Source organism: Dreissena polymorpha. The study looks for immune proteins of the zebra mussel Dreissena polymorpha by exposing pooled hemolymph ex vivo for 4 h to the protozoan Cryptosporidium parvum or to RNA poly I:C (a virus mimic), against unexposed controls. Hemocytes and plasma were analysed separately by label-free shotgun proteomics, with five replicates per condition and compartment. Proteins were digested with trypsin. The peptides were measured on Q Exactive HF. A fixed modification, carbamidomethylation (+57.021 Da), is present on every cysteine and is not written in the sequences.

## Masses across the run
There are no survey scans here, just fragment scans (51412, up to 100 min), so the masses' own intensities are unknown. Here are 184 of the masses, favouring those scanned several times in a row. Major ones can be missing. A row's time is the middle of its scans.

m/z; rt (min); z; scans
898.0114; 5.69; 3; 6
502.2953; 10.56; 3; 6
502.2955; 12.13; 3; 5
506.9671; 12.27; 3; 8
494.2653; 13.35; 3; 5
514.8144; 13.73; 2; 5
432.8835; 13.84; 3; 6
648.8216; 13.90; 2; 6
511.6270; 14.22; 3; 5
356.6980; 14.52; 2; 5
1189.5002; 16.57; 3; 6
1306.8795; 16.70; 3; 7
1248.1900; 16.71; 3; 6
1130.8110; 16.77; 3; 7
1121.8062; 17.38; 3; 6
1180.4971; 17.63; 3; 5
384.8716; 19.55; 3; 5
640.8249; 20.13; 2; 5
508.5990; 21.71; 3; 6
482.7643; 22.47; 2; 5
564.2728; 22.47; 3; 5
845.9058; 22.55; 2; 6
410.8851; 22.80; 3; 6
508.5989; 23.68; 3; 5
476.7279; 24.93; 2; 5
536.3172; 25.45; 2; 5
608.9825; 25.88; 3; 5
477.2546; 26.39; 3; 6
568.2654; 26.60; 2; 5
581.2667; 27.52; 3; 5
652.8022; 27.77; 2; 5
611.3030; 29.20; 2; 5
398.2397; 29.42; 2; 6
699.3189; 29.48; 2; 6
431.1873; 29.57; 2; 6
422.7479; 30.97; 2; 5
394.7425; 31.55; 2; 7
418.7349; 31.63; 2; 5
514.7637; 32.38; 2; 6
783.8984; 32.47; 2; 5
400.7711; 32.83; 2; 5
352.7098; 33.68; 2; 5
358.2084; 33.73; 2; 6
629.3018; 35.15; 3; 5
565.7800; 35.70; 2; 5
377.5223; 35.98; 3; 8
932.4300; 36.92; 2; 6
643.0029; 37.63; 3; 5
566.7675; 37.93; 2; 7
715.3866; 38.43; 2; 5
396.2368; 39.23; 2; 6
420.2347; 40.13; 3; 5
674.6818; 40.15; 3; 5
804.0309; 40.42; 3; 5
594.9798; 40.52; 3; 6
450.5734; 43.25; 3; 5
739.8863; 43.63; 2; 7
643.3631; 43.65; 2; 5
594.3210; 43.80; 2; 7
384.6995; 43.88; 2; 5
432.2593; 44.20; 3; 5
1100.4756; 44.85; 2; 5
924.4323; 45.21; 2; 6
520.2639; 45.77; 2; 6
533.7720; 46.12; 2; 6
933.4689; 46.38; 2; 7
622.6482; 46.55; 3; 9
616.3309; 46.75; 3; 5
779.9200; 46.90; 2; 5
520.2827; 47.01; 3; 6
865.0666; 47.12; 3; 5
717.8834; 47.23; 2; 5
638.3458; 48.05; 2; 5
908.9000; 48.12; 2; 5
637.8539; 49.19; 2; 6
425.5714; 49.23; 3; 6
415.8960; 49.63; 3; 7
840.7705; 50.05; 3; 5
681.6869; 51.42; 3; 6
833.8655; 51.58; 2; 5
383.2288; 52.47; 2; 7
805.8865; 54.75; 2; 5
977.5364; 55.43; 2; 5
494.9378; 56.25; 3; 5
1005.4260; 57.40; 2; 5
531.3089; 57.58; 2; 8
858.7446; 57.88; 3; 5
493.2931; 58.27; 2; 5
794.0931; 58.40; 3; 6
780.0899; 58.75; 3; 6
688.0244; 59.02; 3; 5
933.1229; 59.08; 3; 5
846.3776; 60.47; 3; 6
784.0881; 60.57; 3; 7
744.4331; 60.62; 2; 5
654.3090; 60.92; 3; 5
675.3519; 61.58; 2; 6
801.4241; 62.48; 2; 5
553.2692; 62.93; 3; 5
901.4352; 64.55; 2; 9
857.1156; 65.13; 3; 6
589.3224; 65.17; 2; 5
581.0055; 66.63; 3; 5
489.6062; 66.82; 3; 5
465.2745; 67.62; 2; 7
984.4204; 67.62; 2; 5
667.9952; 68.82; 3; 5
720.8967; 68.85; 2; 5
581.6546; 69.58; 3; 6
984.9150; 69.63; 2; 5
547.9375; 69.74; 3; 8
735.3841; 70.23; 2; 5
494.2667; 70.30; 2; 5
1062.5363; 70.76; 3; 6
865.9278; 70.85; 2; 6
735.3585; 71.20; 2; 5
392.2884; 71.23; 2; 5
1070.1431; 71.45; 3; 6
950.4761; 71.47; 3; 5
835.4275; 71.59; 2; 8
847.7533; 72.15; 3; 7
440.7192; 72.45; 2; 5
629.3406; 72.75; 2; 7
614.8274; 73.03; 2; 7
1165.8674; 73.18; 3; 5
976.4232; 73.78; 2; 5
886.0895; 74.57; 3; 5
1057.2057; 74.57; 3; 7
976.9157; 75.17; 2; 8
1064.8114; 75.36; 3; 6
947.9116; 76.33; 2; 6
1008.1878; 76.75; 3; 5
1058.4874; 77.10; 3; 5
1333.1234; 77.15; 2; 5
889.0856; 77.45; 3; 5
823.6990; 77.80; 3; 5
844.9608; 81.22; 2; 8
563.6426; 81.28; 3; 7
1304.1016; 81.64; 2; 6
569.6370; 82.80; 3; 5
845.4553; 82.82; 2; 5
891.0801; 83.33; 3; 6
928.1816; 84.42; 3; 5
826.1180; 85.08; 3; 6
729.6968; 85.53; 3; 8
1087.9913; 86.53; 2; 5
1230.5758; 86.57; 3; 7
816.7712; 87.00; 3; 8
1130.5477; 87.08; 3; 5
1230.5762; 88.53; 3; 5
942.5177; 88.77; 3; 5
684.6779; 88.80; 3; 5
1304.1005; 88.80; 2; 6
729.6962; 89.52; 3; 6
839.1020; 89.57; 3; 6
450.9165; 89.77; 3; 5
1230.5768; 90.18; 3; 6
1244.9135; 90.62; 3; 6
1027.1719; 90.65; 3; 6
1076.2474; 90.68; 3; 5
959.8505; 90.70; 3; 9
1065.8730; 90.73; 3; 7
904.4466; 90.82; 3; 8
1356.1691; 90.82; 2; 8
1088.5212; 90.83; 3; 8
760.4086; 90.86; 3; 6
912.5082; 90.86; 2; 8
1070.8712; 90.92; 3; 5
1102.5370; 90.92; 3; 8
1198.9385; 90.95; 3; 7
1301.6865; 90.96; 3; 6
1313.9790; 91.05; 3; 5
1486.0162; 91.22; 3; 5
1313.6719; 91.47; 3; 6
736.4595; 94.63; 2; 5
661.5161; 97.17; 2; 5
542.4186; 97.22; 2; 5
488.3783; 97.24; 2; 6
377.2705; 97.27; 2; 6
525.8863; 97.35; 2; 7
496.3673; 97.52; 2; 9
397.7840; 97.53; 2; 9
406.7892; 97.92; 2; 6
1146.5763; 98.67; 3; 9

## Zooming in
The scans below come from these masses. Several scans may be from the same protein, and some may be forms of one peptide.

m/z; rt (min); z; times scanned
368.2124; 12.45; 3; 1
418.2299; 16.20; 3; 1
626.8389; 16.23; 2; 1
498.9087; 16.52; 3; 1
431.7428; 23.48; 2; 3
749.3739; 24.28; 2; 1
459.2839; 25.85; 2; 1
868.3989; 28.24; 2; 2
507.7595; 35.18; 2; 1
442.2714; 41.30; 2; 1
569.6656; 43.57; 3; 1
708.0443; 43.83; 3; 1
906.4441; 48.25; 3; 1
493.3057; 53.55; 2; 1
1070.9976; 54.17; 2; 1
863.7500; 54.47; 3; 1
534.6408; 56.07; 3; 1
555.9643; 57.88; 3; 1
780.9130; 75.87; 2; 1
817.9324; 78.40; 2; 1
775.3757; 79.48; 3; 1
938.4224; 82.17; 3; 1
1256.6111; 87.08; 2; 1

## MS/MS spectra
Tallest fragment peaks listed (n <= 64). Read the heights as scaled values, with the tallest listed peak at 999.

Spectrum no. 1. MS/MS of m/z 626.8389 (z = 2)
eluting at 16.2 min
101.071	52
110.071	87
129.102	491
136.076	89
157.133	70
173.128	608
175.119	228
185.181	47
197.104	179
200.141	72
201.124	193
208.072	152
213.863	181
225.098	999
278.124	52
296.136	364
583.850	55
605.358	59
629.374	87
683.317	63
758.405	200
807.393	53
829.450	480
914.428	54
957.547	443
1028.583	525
Peptide matches:
* SHAKAEININR: 0.99
Protein: Large ribosomal subunit protein uL30 (DPMN_069956, A0A9D3Z553)
Peaks accounted for:
y1+ 175.119
y5+ 629.374
y7+ 829.450
y8+ 957.547
y9+ 1028.583
b2+ 225.098
b3+ 296.136
b3-H2O+ 278.124
a2+ 197.104
internal-AK 200.141
immonium H 110.071

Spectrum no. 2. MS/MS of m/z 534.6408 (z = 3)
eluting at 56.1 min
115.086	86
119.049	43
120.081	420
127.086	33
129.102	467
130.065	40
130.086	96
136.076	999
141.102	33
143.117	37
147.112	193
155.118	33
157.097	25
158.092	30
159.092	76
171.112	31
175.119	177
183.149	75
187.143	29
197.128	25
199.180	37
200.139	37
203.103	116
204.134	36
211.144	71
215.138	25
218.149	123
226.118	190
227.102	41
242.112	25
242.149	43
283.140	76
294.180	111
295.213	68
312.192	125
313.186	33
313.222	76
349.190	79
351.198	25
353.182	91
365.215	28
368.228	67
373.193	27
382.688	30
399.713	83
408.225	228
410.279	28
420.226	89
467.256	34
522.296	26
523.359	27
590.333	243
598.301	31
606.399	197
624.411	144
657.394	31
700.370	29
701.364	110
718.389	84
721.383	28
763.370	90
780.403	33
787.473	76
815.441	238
Peptide matches:
* KLAPLTYPQGLAMAK: 0.99
Protein: a variant or close relative of Uncharacterized protein (DPMN_034736, A0A9D4M814)
Peaks accounted for:
y1+ 147.112
y2+ 218.149
y3+ 349.190
y4+ 420.226
y6+ 590.333
y7+ 718.389
y8+ 815.441
y8++ 408.225
b3+ 313.222
b4+ 410.279
b5+ 523.359
b6+ 624.411
b7+ 787.473
y1-H2O+ 129.102
y1-NH3+ 130.086
y2-H2O+ 200.139
y7-NH3+ 701.364
y8-NH3++ 399.713
b3-H2O+ 295.213
b4-NH3++ 197.128
b6-H2O+ 606.399
internal-GL-CO 143.117
internal-GL 171.112
internal-PL-CO 183.149
internal-LT-CO 187.143
internal-PL 211.144
internal-LT 215.138
internal-PQ 226.118
internal-GLA 242.149
internal-PQG 283.140
internal-PLT-H2O 294.180
internal-PLT 312.192
internal-GLAM 373.193
internal-PQGLA 467.256
internal-PQGLAM 598.301
internal-PLTYPQ 700.370
immonium Y 136.076

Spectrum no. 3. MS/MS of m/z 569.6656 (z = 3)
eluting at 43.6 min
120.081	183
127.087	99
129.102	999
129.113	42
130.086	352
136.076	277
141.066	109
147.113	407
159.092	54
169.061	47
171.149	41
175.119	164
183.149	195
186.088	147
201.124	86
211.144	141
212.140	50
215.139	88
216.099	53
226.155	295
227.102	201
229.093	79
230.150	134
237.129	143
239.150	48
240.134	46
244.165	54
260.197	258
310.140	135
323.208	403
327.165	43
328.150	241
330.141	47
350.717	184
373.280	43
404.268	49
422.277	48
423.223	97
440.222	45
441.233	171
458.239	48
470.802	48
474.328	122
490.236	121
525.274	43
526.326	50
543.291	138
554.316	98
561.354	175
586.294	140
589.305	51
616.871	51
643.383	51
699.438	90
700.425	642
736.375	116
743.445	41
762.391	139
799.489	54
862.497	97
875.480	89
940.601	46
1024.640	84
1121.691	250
Peptide matches:
* ANTK[+43.0058]QPPKVPETLLK: 0.50
* [+43.0058]-ANTKQPPKVPETLLK: 0.35
Protein: Large ribosomal subunit protein uL30 (DPMN_069956, A0A9D3Z553)
Fragments explained for the first candidate:
y1+ 147.113
y2+ 260.197
y3+ 373.280
y4+ 474.328
y6+ 700.425
y6++ 350.717
y7+ 799.489
y9+ 1024.640
y10+ 1121.691
y10++ 561.354
b2+ 186.088
b4+ 458.239
b5+ 586.294
y1-H2O+ 129.102
y1-NH3+ 130.086
y11-NH3++ 616.871
b2-NH3+ 169.061
b4-H2O+ 440.222
b7-H2O+ 762.391
internal-PET-H2O 310.140
internal-PPK 323.208
internal-PET 328.150
internal-PPKV 422.277
internal-PETL 441.233
internal-PETLL 554.316

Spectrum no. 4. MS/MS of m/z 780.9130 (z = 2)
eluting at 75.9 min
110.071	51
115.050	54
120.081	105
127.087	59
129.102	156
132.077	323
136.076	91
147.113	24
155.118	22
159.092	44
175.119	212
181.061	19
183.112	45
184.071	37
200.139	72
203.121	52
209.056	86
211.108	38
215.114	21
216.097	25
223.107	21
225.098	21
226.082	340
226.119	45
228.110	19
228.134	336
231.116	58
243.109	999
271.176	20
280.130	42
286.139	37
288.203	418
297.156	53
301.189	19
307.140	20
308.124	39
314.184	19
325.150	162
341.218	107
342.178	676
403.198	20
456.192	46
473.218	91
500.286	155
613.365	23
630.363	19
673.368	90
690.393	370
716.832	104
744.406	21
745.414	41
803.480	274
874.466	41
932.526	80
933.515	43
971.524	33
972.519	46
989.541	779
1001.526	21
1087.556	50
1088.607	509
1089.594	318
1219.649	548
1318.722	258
Peptide matches:
* NQVMVGELPTGFLR: 0.99
Protein: C2 domain-containing protein (DPMN_051086, A0A9D4CID8)
Peaks accounted for:
y1+ 175.119
y2+ 288.203
y6+ 690.393
y7+ 803.480
y8+ 932.526
y9+ 989.541
y10+ 1088.607
y11+ 1219.649
y12+ 1318.722
b2+ 243.109
b3+ 342.178
b4+ 473.218
y2-NH3+ 271.176
y6-NH3+ 673.368
y9-H2O+ 971.524
y9-NH3+ 972.519
b2-H2O+ 225.098
b2-NH3+ 226.082
b3-NH3+ 325.150
b4-NH3+ 456.192
a2+ 215.114
a3+ 314.184
internal-VM-CO 203.121
internal-VM 231.116
internal-VGE 286.139
internal-PTGF 403.198
immonium F 120.081
Probable co-eluting peptide: LNLMSQQMIPDLR, 2+, precursor 779.91. Ions: b2+ 228.134, b3+ 341.218, y4+ 500.286, y5+ 613.365, y6+ 744.406, y9+ 1087.556

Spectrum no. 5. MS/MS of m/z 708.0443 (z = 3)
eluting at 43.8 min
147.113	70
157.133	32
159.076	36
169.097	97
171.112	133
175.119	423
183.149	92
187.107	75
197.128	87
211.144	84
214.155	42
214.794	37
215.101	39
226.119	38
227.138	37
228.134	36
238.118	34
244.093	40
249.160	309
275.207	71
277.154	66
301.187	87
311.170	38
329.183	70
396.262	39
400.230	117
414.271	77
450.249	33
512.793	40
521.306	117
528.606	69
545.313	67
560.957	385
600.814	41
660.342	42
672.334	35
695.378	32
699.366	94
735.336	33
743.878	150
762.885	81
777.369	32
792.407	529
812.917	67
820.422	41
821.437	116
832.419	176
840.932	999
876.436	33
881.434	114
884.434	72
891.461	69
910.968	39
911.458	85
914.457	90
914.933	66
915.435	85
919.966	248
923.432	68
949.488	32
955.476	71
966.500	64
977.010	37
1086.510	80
Peptide matches:
* GLLGTPPASQAYQPQGRPAGR: 0.90
Protein: Matrin-type domain-containing protein (DPMN_152151, A0A9D4FKS7)
Peaks accounted for:
y1+ 175.119
y4+ 400.230
y11++ 600.814
y14++ 743.878
y15++ 792.407
y16++ 840.932
y17++ 891.461
y18++ 919.966
b2+ 171.112
y8-NH3+ 821.437
y9-NH3+ 949.488
y16-NH3++ 832.419
y18-H2O++ 910.968
y18-NH3++ 911.458
b6-H2O+ 521.306
internal-GT 159.076
internal-PA 169.097
internal-QP 226.119

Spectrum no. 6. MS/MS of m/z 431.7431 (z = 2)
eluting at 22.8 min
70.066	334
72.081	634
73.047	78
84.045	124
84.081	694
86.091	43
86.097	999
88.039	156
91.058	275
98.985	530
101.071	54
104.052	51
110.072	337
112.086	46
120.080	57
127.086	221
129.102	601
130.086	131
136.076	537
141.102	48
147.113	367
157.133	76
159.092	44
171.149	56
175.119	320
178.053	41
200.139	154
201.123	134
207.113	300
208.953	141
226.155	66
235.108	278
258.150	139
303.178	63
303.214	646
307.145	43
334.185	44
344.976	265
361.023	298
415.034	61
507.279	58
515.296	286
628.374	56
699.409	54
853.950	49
Peptide matches:
* YALPDKR: 0.75
Protein: LAIKA domain-containing protein (DPMN_025437, A0A9D4RDM5), if the peptide is right
Peaks accounted for:
y1+ 175.119
y2+ 303.214
y4+ 515.296
y4++ 258.150
y5+ 628.374
y6+ 699.409
b2+ 235.108
a2+ 207.113
immonium P 70.066
immonium K-NH3 84.081
immonium L/I 86.097
immonium D 88.039
immonium R-NH3 112.086
immonium Y 136.076

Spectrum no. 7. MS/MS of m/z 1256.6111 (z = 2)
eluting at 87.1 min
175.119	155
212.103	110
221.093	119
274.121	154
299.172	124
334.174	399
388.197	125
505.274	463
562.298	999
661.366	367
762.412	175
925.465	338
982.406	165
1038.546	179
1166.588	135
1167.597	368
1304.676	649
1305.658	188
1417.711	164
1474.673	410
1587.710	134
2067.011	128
Peptide matches:
* YGIICMEDLIHEIYTVGPNFK: 0.99
Protein: Large ribosomal subunit protein uL30 (DPMN_069956, A0A9D3Z553)
Peaks accounted for:
y4+ 505.274
y5+ 562.298
y6+ 661.366
y7+ 762.412
y8+ 925.465
y9+ 1038.546
y10+ 1167.597
y11+ 1304.676
b2+ 221.093
b3+ 334.174
b8+ 982.406
b12+ 1474.673
y20-NH3++ 1166.588
internal-PN 212.103
internal-IC 274.121

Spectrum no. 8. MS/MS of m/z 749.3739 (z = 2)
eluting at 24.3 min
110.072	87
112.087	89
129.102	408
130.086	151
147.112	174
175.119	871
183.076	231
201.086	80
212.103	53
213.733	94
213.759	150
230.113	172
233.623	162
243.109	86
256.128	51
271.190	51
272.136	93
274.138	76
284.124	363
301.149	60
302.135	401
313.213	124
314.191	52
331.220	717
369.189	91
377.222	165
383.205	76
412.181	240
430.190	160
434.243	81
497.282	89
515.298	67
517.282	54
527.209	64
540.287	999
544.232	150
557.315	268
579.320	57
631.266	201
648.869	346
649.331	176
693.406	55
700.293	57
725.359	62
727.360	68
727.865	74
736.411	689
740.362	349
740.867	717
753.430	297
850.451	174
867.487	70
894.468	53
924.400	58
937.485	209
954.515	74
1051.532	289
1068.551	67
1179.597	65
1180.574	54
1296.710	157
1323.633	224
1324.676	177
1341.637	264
Peptide matches:
* [+42.0106]-SATQNSNPVPERR: 0.99
Protein: C2 domain-containing protein (DPMN_051086, A0A9D4CID8)
Peaks accounted for:
y1+ 175.119
y2+ 331.220
y4+ 557.315
y6+ 753.430
y6++ 377.222
y7+ 867.487
y7++ 434.243
y8+ 954.515
y9+ 1068.551
y11++ 649.331
b2+ 201.086
b3+ 302.135
b4+ 430.190
b5+ 544.232
b6+ 631.266
b12+ 1323.633
y2-NH3+ 314.191
y4-NH3+ 540.287
y6-NH3+ 736.411
y7-NH3+ 850.451
y8-NH3+ 937.485
y9-NH3+ 1051.532
y10-NH3+ 1179.597
b2-H2O+ 183.076
b3-H2O+ 284.124
b4-H2O+ 412.181
b5-NH3+ 527.209
b9-NH3+ 924.400
a3+ 274.138
precursor-H2O++ 740.362
precursor-NH3++ 740.867
internal-NP 212.103
internal-TQ 230.113
internal-QN 243.109
internal-ATQ 301.149
internal-PER 383.205
internal-PVPER 579.320
immonium R-NH3 112.087

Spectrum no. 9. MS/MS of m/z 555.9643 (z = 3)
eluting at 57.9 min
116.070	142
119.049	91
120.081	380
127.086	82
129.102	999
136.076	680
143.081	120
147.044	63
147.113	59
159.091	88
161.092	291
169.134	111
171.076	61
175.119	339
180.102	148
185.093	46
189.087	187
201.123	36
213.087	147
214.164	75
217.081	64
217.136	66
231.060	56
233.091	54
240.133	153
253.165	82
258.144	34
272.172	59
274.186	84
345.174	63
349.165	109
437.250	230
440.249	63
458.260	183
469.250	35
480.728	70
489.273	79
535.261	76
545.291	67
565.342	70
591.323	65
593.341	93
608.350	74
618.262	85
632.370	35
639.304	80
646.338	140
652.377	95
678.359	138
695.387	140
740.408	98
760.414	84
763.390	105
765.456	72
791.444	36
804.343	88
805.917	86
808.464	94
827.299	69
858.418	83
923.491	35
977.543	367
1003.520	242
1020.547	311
Peptide matches: no peptide assigned

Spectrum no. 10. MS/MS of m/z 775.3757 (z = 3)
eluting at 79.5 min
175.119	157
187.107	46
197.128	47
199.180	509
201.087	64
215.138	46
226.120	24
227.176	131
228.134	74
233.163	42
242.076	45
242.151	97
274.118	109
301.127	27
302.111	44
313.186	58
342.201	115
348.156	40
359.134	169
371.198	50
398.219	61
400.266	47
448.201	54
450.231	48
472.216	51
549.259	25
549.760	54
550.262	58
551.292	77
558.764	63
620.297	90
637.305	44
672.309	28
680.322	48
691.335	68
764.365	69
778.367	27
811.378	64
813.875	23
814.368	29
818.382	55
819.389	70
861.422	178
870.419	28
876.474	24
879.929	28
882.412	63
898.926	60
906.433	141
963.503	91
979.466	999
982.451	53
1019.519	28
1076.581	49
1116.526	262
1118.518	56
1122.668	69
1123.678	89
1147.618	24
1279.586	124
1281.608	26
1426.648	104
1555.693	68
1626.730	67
Peptide matches:
* LIDWGLAEFYHPAMEYNVR: 0.99
Protein: non-specific serine/threonine protein kinase (DPMN_177961, A0A9D4EC00)
Peaks accounted for:
y1+ 175.119
y4+ 551.292
y6+ 811.378
y7+ 882.412
y8+ 979.466
y9+ 1116.526
y9++ 558.764
y10+ 1279.586
y11+ 1426.648
y12+ 1555.693
y13+ 1626.730
y13++ 813.875
y14++ 870.419
y15++ 898.926
b2+ 227.176
b3+ 342.201
y3-NH3+ 371.198
y9-H2O++ 549.760
a2+ 199.180
internal-AE 201.087
internal-GLA 242.151
internal-YH 301.127
internal-AEF 348.156
internal-DWG 359.134
internal-FYH 448.201
internal-IDWG 472.216
y9-H2O++ isotope 550.262

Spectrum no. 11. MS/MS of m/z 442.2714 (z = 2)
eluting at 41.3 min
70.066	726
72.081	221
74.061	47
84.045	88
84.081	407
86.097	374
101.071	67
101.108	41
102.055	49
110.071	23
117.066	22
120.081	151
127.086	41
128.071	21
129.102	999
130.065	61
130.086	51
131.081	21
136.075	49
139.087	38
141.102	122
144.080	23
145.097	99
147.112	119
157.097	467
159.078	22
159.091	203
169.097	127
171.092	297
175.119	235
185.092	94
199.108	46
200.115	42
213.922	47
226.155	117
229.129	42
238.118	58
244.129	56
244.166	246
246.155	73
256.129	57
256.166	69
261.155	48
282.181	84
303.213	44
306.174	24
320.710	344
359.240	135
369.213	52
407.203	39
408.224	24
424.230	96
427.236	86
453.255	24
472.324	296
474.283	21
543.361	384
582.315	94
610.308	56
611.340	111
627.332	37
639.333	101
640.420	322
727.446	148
Peptide matches:
* GVSPALIAR: 0.99
Protein: Uncharacterized protein (DPMN_021268, A0A9D4NNH3)
Peaks accounted for:
y1+ 175.119
y2+ 246.155
y3+ 359.240
y4+ 472.324
y5+ 543.361
y6+ 640.420
y6++ 320.710
y7+ 727.446
b2+ 157.097
b3+ 244.129
y2-NH3+ 229.129
b2-H2O+ 139.087
a2+ 129.102
internal-PA-CO 141.102
internal-PA 169.097
internal-SP 185.092
internal-SPA-H2O 238.118
internal-SPA 256.129
internal-PAL 282.181
internal-SPAL 369.213
immonium P 70.066
immonium V 72.081
immonium L/I 86.097

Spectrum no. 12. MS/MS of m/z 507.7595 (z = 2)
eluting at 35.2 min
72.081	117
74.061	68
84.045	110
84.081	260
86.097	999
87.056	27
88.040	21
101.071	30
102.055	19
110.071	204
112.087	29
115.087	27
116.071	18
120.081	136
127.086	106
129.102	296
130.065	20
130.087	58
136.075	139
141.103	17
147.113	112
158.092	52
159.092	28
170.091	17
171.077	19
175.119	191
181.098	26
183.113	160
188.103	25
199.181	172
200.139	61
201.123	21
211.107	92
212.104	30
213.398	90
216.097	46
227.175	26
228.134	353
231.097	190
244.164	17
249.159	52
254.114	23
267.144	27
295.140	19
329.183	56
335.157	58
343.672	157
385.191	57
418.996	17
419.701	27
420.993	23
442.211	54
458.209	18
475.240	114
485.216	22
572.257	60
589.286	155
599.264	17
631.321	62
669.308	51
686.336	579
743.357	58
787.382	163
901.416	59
Peptide matches:
* LNTPNGGWR: 0.99
Protein: Large ribosomal subunit protein uL30 (DPMN_069956, A0A9D3Z553)
Peaks accounted for:
y1+ 175.119
y4+ 475.240
y5+ 589.286
y6+ 686.336
y6++ 343.672
y7+ 787.382
b2+ 228.134
b3+ 329.183
y1-NH3+ 158.092
y4-NH3+ 458.209
y5-NH3+ 572.257
y6-NH3+ 669.308
y6-NH3++ 335.157
y7-H2O++ 385.191
y8-H2O++ 442.211
b2-NH3+ 211.107
a2+ 200.139
internal-NT-CO 188.103
internal-PN 212.104
internal-NT 216.097
immonium T 74.061
immonium L/I 86.097
immonium N 87.056
immonium R-NH3 112.087
immonium W 159.092

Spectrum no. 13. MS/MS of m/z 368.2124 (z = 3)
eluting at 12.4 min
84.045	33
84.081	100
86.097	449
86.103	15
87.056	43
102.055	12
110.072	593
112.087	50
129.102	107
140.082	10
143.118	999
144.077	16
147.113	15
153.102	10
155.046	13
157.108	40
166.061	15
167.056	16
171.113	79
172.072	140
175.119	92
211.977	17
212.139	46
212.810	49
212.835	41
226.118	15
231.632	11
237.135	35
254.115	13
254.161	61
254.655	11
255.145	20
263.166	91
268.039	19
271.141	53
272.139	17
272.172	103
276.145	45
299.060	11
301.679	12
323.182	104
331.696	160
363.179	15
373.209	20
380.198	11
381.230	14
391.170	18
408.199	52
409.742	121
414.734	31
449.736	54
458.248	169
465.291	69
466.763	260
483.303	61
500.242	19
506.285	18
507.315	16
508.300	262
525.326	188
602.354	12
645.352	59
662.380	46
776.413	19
Peptide matches:
* GINGVHPRPR: 0.99
Protein: Large ribosomal subunit protein uL30 (DPMN_069956, A0A9D3Z553)
Peaks accounted for:
y1+ 175.119
y2+ 272.172
y4+ 525.326
y4++ 263.166
y5+ 662.380
y5++ 331.696
y6++ 381.230
y7++ 409.742
y8++ 466.763
b2+ 171.113
y1-H2O+ 157.108
y2-H2O+ 254.161
y2-NH3+ 255.145
y4-H2O+ 507.315
y4-NH3+ 508.300
y4-NH3++ 254.655
y5-NH3+ 645.352
y5-NH3++ 323.182
y8-NH3++ 458.248
b2-H2O+ 153.102
a2+ 143.118
internal-NG-CO 144.077
internal-NG 172.072
internal-VH 237.135
internal-NGV 271.141
internal-NGVH 408.199
immonium L/I 86.097
immonium N 87.056
immonium H 110.072
immonium R-NH3 112.087

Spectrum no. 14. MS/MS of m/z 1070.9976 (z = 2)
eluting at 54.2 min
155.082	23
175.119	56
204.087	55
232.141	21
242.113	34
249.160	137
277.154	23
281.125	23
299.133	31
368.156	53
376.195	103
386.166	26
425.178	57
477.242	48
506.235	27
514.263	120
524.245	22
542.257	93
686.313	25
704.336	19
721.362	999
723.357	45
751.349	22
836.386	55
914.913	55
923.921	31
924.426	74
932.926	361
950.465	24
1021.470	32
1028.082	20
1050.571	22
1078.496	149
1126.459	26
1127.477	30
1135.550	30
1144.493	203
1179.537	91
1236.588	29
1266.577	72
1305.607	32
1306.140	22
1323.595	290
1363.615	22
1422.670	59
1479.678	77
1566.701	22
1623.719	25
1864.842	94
Peptide matches:
* YIPGSGSGVGSTGGGADPFTGSGR: 0.99
Protein: PFU domain-containing protein (DPMN_057134, A0A9D4HVR4)
Peaks accounted for:
y1+ 175.119
y2+ 232.141
y4+ 376.195
y5+ 477.242
y7+ 721.362
y8+ 836.386
y11+ 1021.470
y12+ 1078.496
y13+ 1179.537
y14+ 1266.577
y15+ 1323.595
y16+ 1422.670
y17+ 1479.678
y18+ 1566.701
y19+ 1623.719
y22+ 1864.842
y22++ 932.926
b2+ 277.154
b16+ 1305.607
y7-NH3+ 704.336
y22-H2O++ 923.921
a2+ 249.160
internal-PG 155.082
internal-PGS 242.113
internal-PGSG 299.133
internal-PGSGS 386.166

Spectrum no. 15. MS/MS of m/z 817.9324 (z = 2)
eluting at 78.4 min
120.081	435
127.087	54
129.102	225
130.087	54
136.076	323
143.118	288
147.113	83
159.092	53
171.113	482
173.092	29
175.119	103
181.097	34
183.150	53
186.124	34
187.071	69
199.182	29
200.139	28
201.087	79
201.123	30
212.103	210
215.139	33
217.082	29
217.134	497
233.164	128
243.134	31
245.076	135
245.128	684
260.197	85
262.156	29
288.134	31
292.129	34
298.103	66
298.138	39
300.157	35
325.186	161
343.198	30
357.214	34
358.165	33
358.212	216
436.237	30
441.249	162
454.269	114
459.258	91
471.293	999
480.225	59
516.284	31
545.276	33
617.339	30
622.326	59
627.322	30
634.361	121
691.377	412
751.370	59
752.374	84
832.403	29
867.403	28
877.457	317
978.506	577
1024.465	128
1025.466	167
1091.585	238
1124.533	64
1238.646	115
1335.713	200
Peptide matches:
* VAEPFITWGYPNLK: 0.99
Protein: Large ribosomal subunit protein uL30 (DPMN_069956, A0A9D3Z553)
Peaks accounted for:
y1+ 147.113
y2+ 260.197
y4+ 471.293
y5+ 634.361
y6+ 691.377
y7+ 877.457
y8+ 978.506
y9+ 1091.585
y10+ 1238.646
y11+ 1335.713
b2+ 171.113
b3+ 300.157
y1-H2O+ 129.102
y1-NH3+ 130.087
y3-NH3+ 357.214
y4-NH3+ 454.269
a2+ 143.118
internal-AE-CO 173.092
internal-AE 201.087
internal-PN 212.103
internal-IT 215.139
internal-PF-CO 217.134
internal-PF 245.128
internal-TW 288.134
internal-AEP 298.138
internal-PNL 325.186
internal-PFI 358.212
internal-PFIT 459.258
immonium F 120.081
immonium Y 136.076
immonium W 159.092

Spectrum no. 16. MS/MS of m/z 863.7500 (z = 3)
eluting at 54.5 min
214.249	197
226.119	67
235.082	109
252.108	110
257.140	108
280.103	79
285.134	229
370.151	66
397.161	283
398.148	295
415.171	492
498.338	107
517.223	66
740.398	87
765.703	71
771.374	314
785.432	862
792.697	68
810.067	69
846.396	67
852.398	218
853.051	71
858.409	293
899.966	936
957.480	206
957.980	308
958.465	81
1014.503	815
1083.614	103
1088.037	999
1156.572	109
Peptide matches:
* YNHFNDGGDCGLRETQINPLLR: 0.90
Protein: Large ribosomal subunit protein uL30 (DPMN_069956, A0A9D3Z553)
Peaks accounted for:
y4+ 498.338
y9+ 1083.614
y13++ 785.432
y16++ 899.966
y17++ 957.480
y18++ 1014.503
y19++ 1088.037
y20++ 1156.572
y20+++ 771.374
b3+ 415.171
b3-H2O+ 397.161
b3-NH3+ 398.148
internal-NH 252.108
internal-HF-CO 257.140
internal-HF 285.134
y17++ isotope 957.980

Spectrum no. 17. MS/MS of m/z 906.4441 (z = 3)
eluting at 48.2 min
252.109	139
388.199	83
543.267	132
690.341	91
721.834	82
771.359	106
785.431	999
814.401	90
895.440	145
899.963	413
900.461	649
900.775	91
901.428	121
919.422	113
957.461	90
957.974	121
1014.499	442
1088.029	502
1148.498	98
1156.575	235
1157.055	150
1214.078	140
Relative to scan 16, the neutral mass is about 128.08 Da heavier. Shared peaks include scan 16's y13++, y16++, y17++, y18++, y19++ and y20++. Moved by the same mass: that scan's b3+ to 543.267 (b4+ here).
Peptide matches:
* KYNHFNDGGDCGLRETQINPLLR: 0.90
Protein: Large ribosomal subunit protein uL30 (DPMN_069956, A0A9D3Z553)
Peaks accounted for:
y13++ 785.431
y16++ 899.963
y17++ 957.461
y18++ 1014.499
y19++ 1088.029
y20++ 1156.575
b4+ 543.267
b5+ 690.341
b7+ 919.422
b10+ 1148.498
b3-H2O+ 388.199
precursor-NH3+++ 900.775
internal-NH 252.109
y16++ isotope 900.461

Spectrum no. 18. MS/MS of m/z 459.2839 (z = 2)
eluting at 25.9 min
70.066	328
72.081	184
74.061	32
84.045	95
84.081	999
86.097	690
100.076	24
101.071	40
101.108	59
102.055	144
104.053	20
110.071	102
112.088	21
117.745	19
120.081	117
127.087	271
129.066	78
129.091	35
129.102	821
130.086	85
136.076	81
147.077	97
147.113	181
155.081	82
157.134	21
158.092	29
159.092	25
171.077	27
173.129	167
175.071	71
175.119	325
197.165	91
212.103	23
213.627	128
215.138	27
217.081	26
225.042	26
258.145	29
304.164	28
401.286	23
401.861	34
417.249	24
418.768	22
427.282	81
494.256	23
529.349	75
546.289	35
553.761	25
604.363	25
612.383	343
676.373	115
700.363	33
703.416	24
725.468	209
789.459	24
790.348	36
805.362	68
Peptide matches:
* KIM[+15.9949]QLLR: 0.99
Protein: Large ribosomal subunit protein uL30 (DPMN_069956, A0A9D3Z553)
Peaks accounted for:
y1+ 175.119
y3+ 401.286
y4+ 529.349
y5+ 676.373
y6+ 789.459
y1-NH3+ 158.092
y5-CH4SO+ 612.383
y6-CH4SO+ 725.468
a1+ 101.108
precursor-CH4SO++ 427.282
immonium Q-NH3 84.045
immonium K-NH3 84.081
immonium L/I 86.097
immonium Q 101.071
immonium M 104.053
immonium R-NH3 112.088

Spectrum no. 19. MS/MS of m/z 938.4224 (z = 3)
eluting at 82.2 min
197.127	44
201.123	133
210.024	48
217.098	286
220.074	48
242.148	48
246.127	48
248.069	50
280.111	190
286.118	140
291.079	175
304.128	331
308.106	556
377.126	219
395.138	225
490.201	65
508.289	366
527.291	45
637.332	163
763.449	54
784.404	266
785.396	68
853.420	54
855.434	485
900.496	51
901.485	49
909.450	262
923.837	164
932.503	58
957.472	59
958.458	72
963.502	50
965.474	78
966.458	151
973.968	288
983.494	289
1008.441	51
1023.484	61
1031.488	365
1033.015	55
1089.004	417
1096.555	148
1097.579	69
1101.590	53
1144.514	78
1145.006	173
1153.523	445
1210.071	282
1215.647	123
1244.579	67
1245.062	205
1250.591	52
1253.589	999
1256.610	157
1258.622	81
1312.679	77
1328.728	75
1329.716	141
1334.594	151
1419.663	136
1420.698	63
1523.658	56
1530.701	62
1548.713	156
Peptide matches:
* FCSLEDDELREYCLQAFESFVR: 0.99
Protein: Uncharacterized protein (DPMN_021271, A0A9D4NNX3)
Peaks accounted for:
y4+ 508.289
y5+ 637.332
y6+ 784.404
y7+ 855.434
y8+ 983.494
y10+ 1256.610
y11+ 1419.663
y12+ 1548.713
y14++ 909.450
y15++ 973.968
y16++ 1031.488
y17++ 1089.004
y18++ 1153.523
y19++ 1210.071
y20++ 1253.589
b2+ 308.106
b3+ 395.138
y8-H2O+ 965.474
y8-NH3+ 966.458
y12-H2O+ 1530.701
y18-H2O++ 1144.514
y18-NH3++ 1145.006
y20-H2O++ 1244.579
y20-NH3++ 1245.062
b3-H2O+ 377.126
a2+ 280.111
internal-SL 201.123
internal-CS-CO 220.074
internal-LQ 242.148
internal-CS 248.069

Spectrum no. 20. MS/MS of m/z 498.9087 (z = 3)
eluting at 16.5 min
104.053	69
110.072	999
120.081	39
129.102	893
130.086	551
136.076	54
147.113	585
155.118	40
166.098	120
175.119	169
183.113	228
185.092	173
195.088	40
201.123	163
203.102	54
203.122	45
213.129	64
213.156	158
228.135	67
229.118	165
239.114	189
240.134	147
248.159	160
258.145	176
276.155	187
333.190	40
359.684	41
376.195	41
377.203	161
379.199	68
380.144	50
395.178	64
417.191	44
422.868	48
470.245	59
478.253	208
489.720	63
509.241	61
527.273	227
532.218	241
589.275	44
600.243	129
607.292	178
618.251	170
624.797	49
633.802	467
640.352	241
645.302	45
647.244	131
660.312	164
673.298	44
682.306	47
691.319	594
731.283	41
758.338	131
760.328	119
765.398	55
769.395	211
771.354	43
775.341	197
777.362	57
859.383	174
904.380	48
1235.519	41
Peptide matches:
* LDMREDKETTEK: 0.99
Protein: Uncharacterized protein (DPMN_034736, A0A9D4M814)
Peaks accounted for:
y1+ 147.113
y2+ 276.155
y3+ 377.203
y4+ 478.253
y5+ 607.292
y10++ 633.802
y10+++ 422.868
y11++ 691.319
b2+ 229.118
b5+ 645.302
b6+ 760.328
b8++ 509.241
y1-H2O+ 129.102
y1-NH3+ 130.086
y2-H2O+ 258.145
y6-NH3++ 359.684
y10-H2O++ 624.797
y11-H2O++ 682.306
a2+ 201.123
internal-MRE 417.191
internal-DMRE 532.218
immonium M 104.053

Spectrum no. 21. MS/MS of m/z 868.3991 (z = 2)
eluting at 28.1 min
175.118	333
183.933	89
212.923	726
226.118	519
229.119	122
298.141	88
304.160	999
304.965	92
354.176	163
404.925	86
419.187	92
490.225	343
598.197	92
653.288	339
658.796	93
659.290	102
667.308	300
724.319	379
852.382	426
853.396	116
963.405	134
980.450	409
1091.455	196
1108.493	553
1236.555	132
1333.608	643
Peptide matches:
* IDSSPQQQQAYADER: 0.99
Protein: C2 domain-containing protein (DPMN_051086, A0A9D4CID8)
Peaks accounted for:
y1+ 175.118
y2+ 304.160
y3+ 419.187
y4+ 490.225
y5+ 653.288
y6+ 724.319
y7+ 852.382
y9+ 1108.493
y10+ 1236.555
y11+ 1333.608
y11++ 667.308
b2+ 229.119
y8-NH3+ 963.405
y11-NH3++ 658.796
b3-H2O+ 298.141
internal-PQ 226.118
internal-PQQ 354.176

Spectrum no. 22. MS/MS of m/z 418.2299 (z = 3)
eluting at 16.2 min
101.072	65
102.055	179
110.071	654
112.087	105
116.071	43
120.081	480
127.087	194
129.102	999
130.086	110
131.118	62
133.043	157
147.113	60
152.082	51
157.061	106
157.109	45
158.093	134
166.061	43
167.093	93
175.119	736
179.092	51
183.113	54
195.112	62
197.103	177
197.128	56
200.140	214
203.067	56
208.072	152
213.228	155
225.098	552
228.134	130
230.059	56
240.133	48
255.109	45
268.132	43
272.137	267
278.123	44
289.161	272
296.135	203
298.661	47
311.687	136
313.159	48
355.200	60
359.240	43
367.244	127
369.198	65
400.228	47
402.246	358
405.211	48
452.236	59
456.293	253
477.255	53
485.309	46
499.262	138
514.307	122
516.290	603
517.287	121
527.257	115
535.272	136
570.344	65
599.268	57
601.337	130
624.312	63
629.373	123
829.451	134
Same neutral mass as scan 1, in a different charge state and at about the same time. Recurring here: scan 1's b2+, b3+, y1+, y5+ and y7+.
Peptide matches:
* SHAKAEININR: 0.99
Protein: Large ribosomal subunit protein uL30 (DPMN_069956, A0A9D3Z553)
Peaks accounted for:
y1+ 175.119
y2+ 289.161
y3+ 402.246
y4+ 516.290
y5+ 629.373
y7+ 829.451
b2+ 225.098
b3+ 296.135
b6+ 624.312
b7++ 369.198
y1-H2O+ 157.109
y1-NH3+ 158.093
y2-NH3+ 272.137
y4-NH3+ 499.262
b3-H2O+ 278.123
b5-H2O+ 477.255
a2+ 197.103
internal-AK 200.140
internal-IN 228.134
immonium E 102.055
immonium H 110.071
immonium R-NH3 112.087

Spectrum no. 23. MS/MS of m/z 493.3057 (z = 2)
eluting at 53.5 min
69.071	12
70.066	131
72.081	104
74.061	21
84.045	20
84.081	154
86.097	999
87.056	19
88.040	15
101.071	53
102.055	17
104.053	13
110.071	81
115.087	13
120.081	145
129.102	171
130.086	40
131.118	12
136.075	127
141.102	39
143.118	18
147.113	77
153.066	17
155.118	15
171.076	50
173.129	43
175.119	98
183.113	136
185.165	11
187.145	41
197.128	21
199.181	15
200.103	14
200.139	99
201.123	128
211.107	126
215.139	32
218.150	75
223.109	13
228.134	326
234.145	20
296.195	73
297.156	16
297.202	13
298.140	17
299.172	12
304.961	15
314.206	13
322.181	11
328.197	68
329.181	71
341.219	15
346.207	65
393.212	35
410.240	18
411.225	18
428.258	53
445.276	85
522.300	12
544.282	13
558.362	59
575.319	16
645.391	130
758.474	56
Peptide matches:
* LNLSIVQAK: 0.99
Protein: C2 domain-containing protein (DPMN_051086, A0A9D4CID8)
Peaks accounted for:
y1+ 147.113
y2+ 218.150
y3+ 346.207
y4+ 445.276
y5+ 558.362
y6+ 645.391
y7+ 758.474
b2+ 228.134
b3+ 341.219
b4+ 428.258
y1-H2O+ 129.102
y1-NH3+ 130.086
y2-NH3+ 201.123
y3-H2O+ 328.197
y3-NH3+ 329.181
b2-NH3+ 211.107
b4-H2O+ 410.240
b4-NH3+ 411.225
a2+ 200.139
internal-QA 200.103
internal-LSI-H2O 296.195
internal-VQA 299.172
internal-LSI 314.206
immonium V 72.081
immonium Q-NH3 84.045
immonium K-NH3 84.081
immonium L/I 86.097
immonium N 87.056
immonium Q 101.071

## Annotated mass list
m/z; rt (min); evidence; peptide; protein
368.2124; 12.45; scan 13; GINGVHPRPR; Large ribosomal subunit protein uL30 (A0A9D3Z553)
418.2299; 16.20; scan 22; SHAKAEININR; Large ribosomal subunit protein uL30 (A0A9D3Z553)
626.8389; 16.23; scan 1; SHAKAEININR; Large ribosomal subunit protein uL30 (A0A9D3Z553)
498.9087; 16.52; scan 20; LDMREDKETTEK; Uncharacterized protein (A0A9D4M814)
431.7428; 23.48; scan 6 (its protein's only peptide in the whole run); YALPDKR (uncertain); LAIKA domain-containing protein (A0A9D4RDM5), if the peptide is right (rests on one peptide)
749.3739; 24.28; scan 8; [+42.0106]-SATQNSNPVPERR; C2 domain-containing protein (A0A9D4CID8)
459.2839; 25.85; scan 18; KIM[+15.9949]QLLR; Large ribosomal subunit protein uL30 (A0A9D3Z553)
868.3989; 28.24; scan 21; IDSSPQQQQAYADER; C2 domain-containing protein (A0A9D4CID8)
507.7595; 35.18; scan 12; LNTPNGGWR; Large ribosomal subunit protein uL30 (A0A9D3Z553)
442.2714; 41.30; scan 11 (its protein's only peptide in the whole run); GVSPALIAR; Uncharacterized protein (A0A9D4NNH3) (rests on one peptide)
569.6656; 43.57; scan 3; ANTK[+43.0058]QPPKVPETLLK (site uncertain); Large ribosomal subunit protein uL30 (A0A9D3Z553)
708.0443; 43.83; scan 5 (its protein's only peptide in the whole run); GLLGTPPASQAYQPQGRPAGR; Matrin-type domain-containing protein (A0A9D4FKS7) (rests on one peptide)
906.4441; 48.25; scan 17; KYNHFNDGGDCGLRETQINPLLR; Large ribosomal subunit protein uL30 (A0A9D3Z553)
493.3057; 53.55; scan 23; LNLSIVQAK; C2 domain-containing protein (A0A9D4CID8)
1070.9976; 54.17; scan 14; YIPGSGSGVGSTGGGADPFTGSGR; PFU domain-containing protein (A0A9D4HVR4)
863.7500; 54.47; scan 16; YNHFNDGGDCGLRETQINPLLR; Large ribosomal subunit protein uL30 (A0A9D3Z553)
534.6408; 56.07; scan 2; KLAPLTYPQGLAMAK; a variant or close relative of Uncharacterized protein (A0A9D4M814)
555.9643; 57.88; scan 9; unassigned; -
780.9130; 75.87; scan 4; NQVMVGELPTGFLR; C2 domain-containing protein (A0A9D4CID8)
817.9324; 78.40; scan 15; VAEPFITWGYPNLK; Large ribosomal subunit protein uL30 (A0A9D3Z553)
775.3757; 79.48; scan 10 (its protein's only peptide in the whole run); LIDWGLAEFYHPAMEYNVR; non-specific serine/threonine protein kinase (A0A9D4EC00) (rests on one peptide)
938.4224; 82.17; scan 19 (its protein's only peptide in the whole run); FCSLEDDELREYCLQAFESFVR; Uncharacterized protein (A0A9D4NNX3) (rests on one peptide)
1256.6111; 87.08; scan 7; YGIICMEDLIHEIYTVGPNFK; Large ribosomal subunit protein uL30 (A0A9D3Z553)

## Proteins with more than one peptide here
- Scans 1, 3, 7, 12, 13, 15, 16, 17, 18 and 22: 9 peptides of Large ribosomal subunit protein uL30 (DPMN_069956, A0A9D3Z553). These scans cover residues 2-16, 59-69, 93-109, 131-144, 178-198, 209-217 and 219-241 of its 244 residues.
- Scans 2 and 20: 2 peptides of Uncharacterized protein (DPMN_034736, A0A9D4M814) or of its close relatives.
- Scans 4, 8, 21 and 23: 4 peptides of C2 domain-containing protein (DPMN_051086, A0A9D4CID8). These scans cover residues 2-43 and 65-73 of its 210 residues.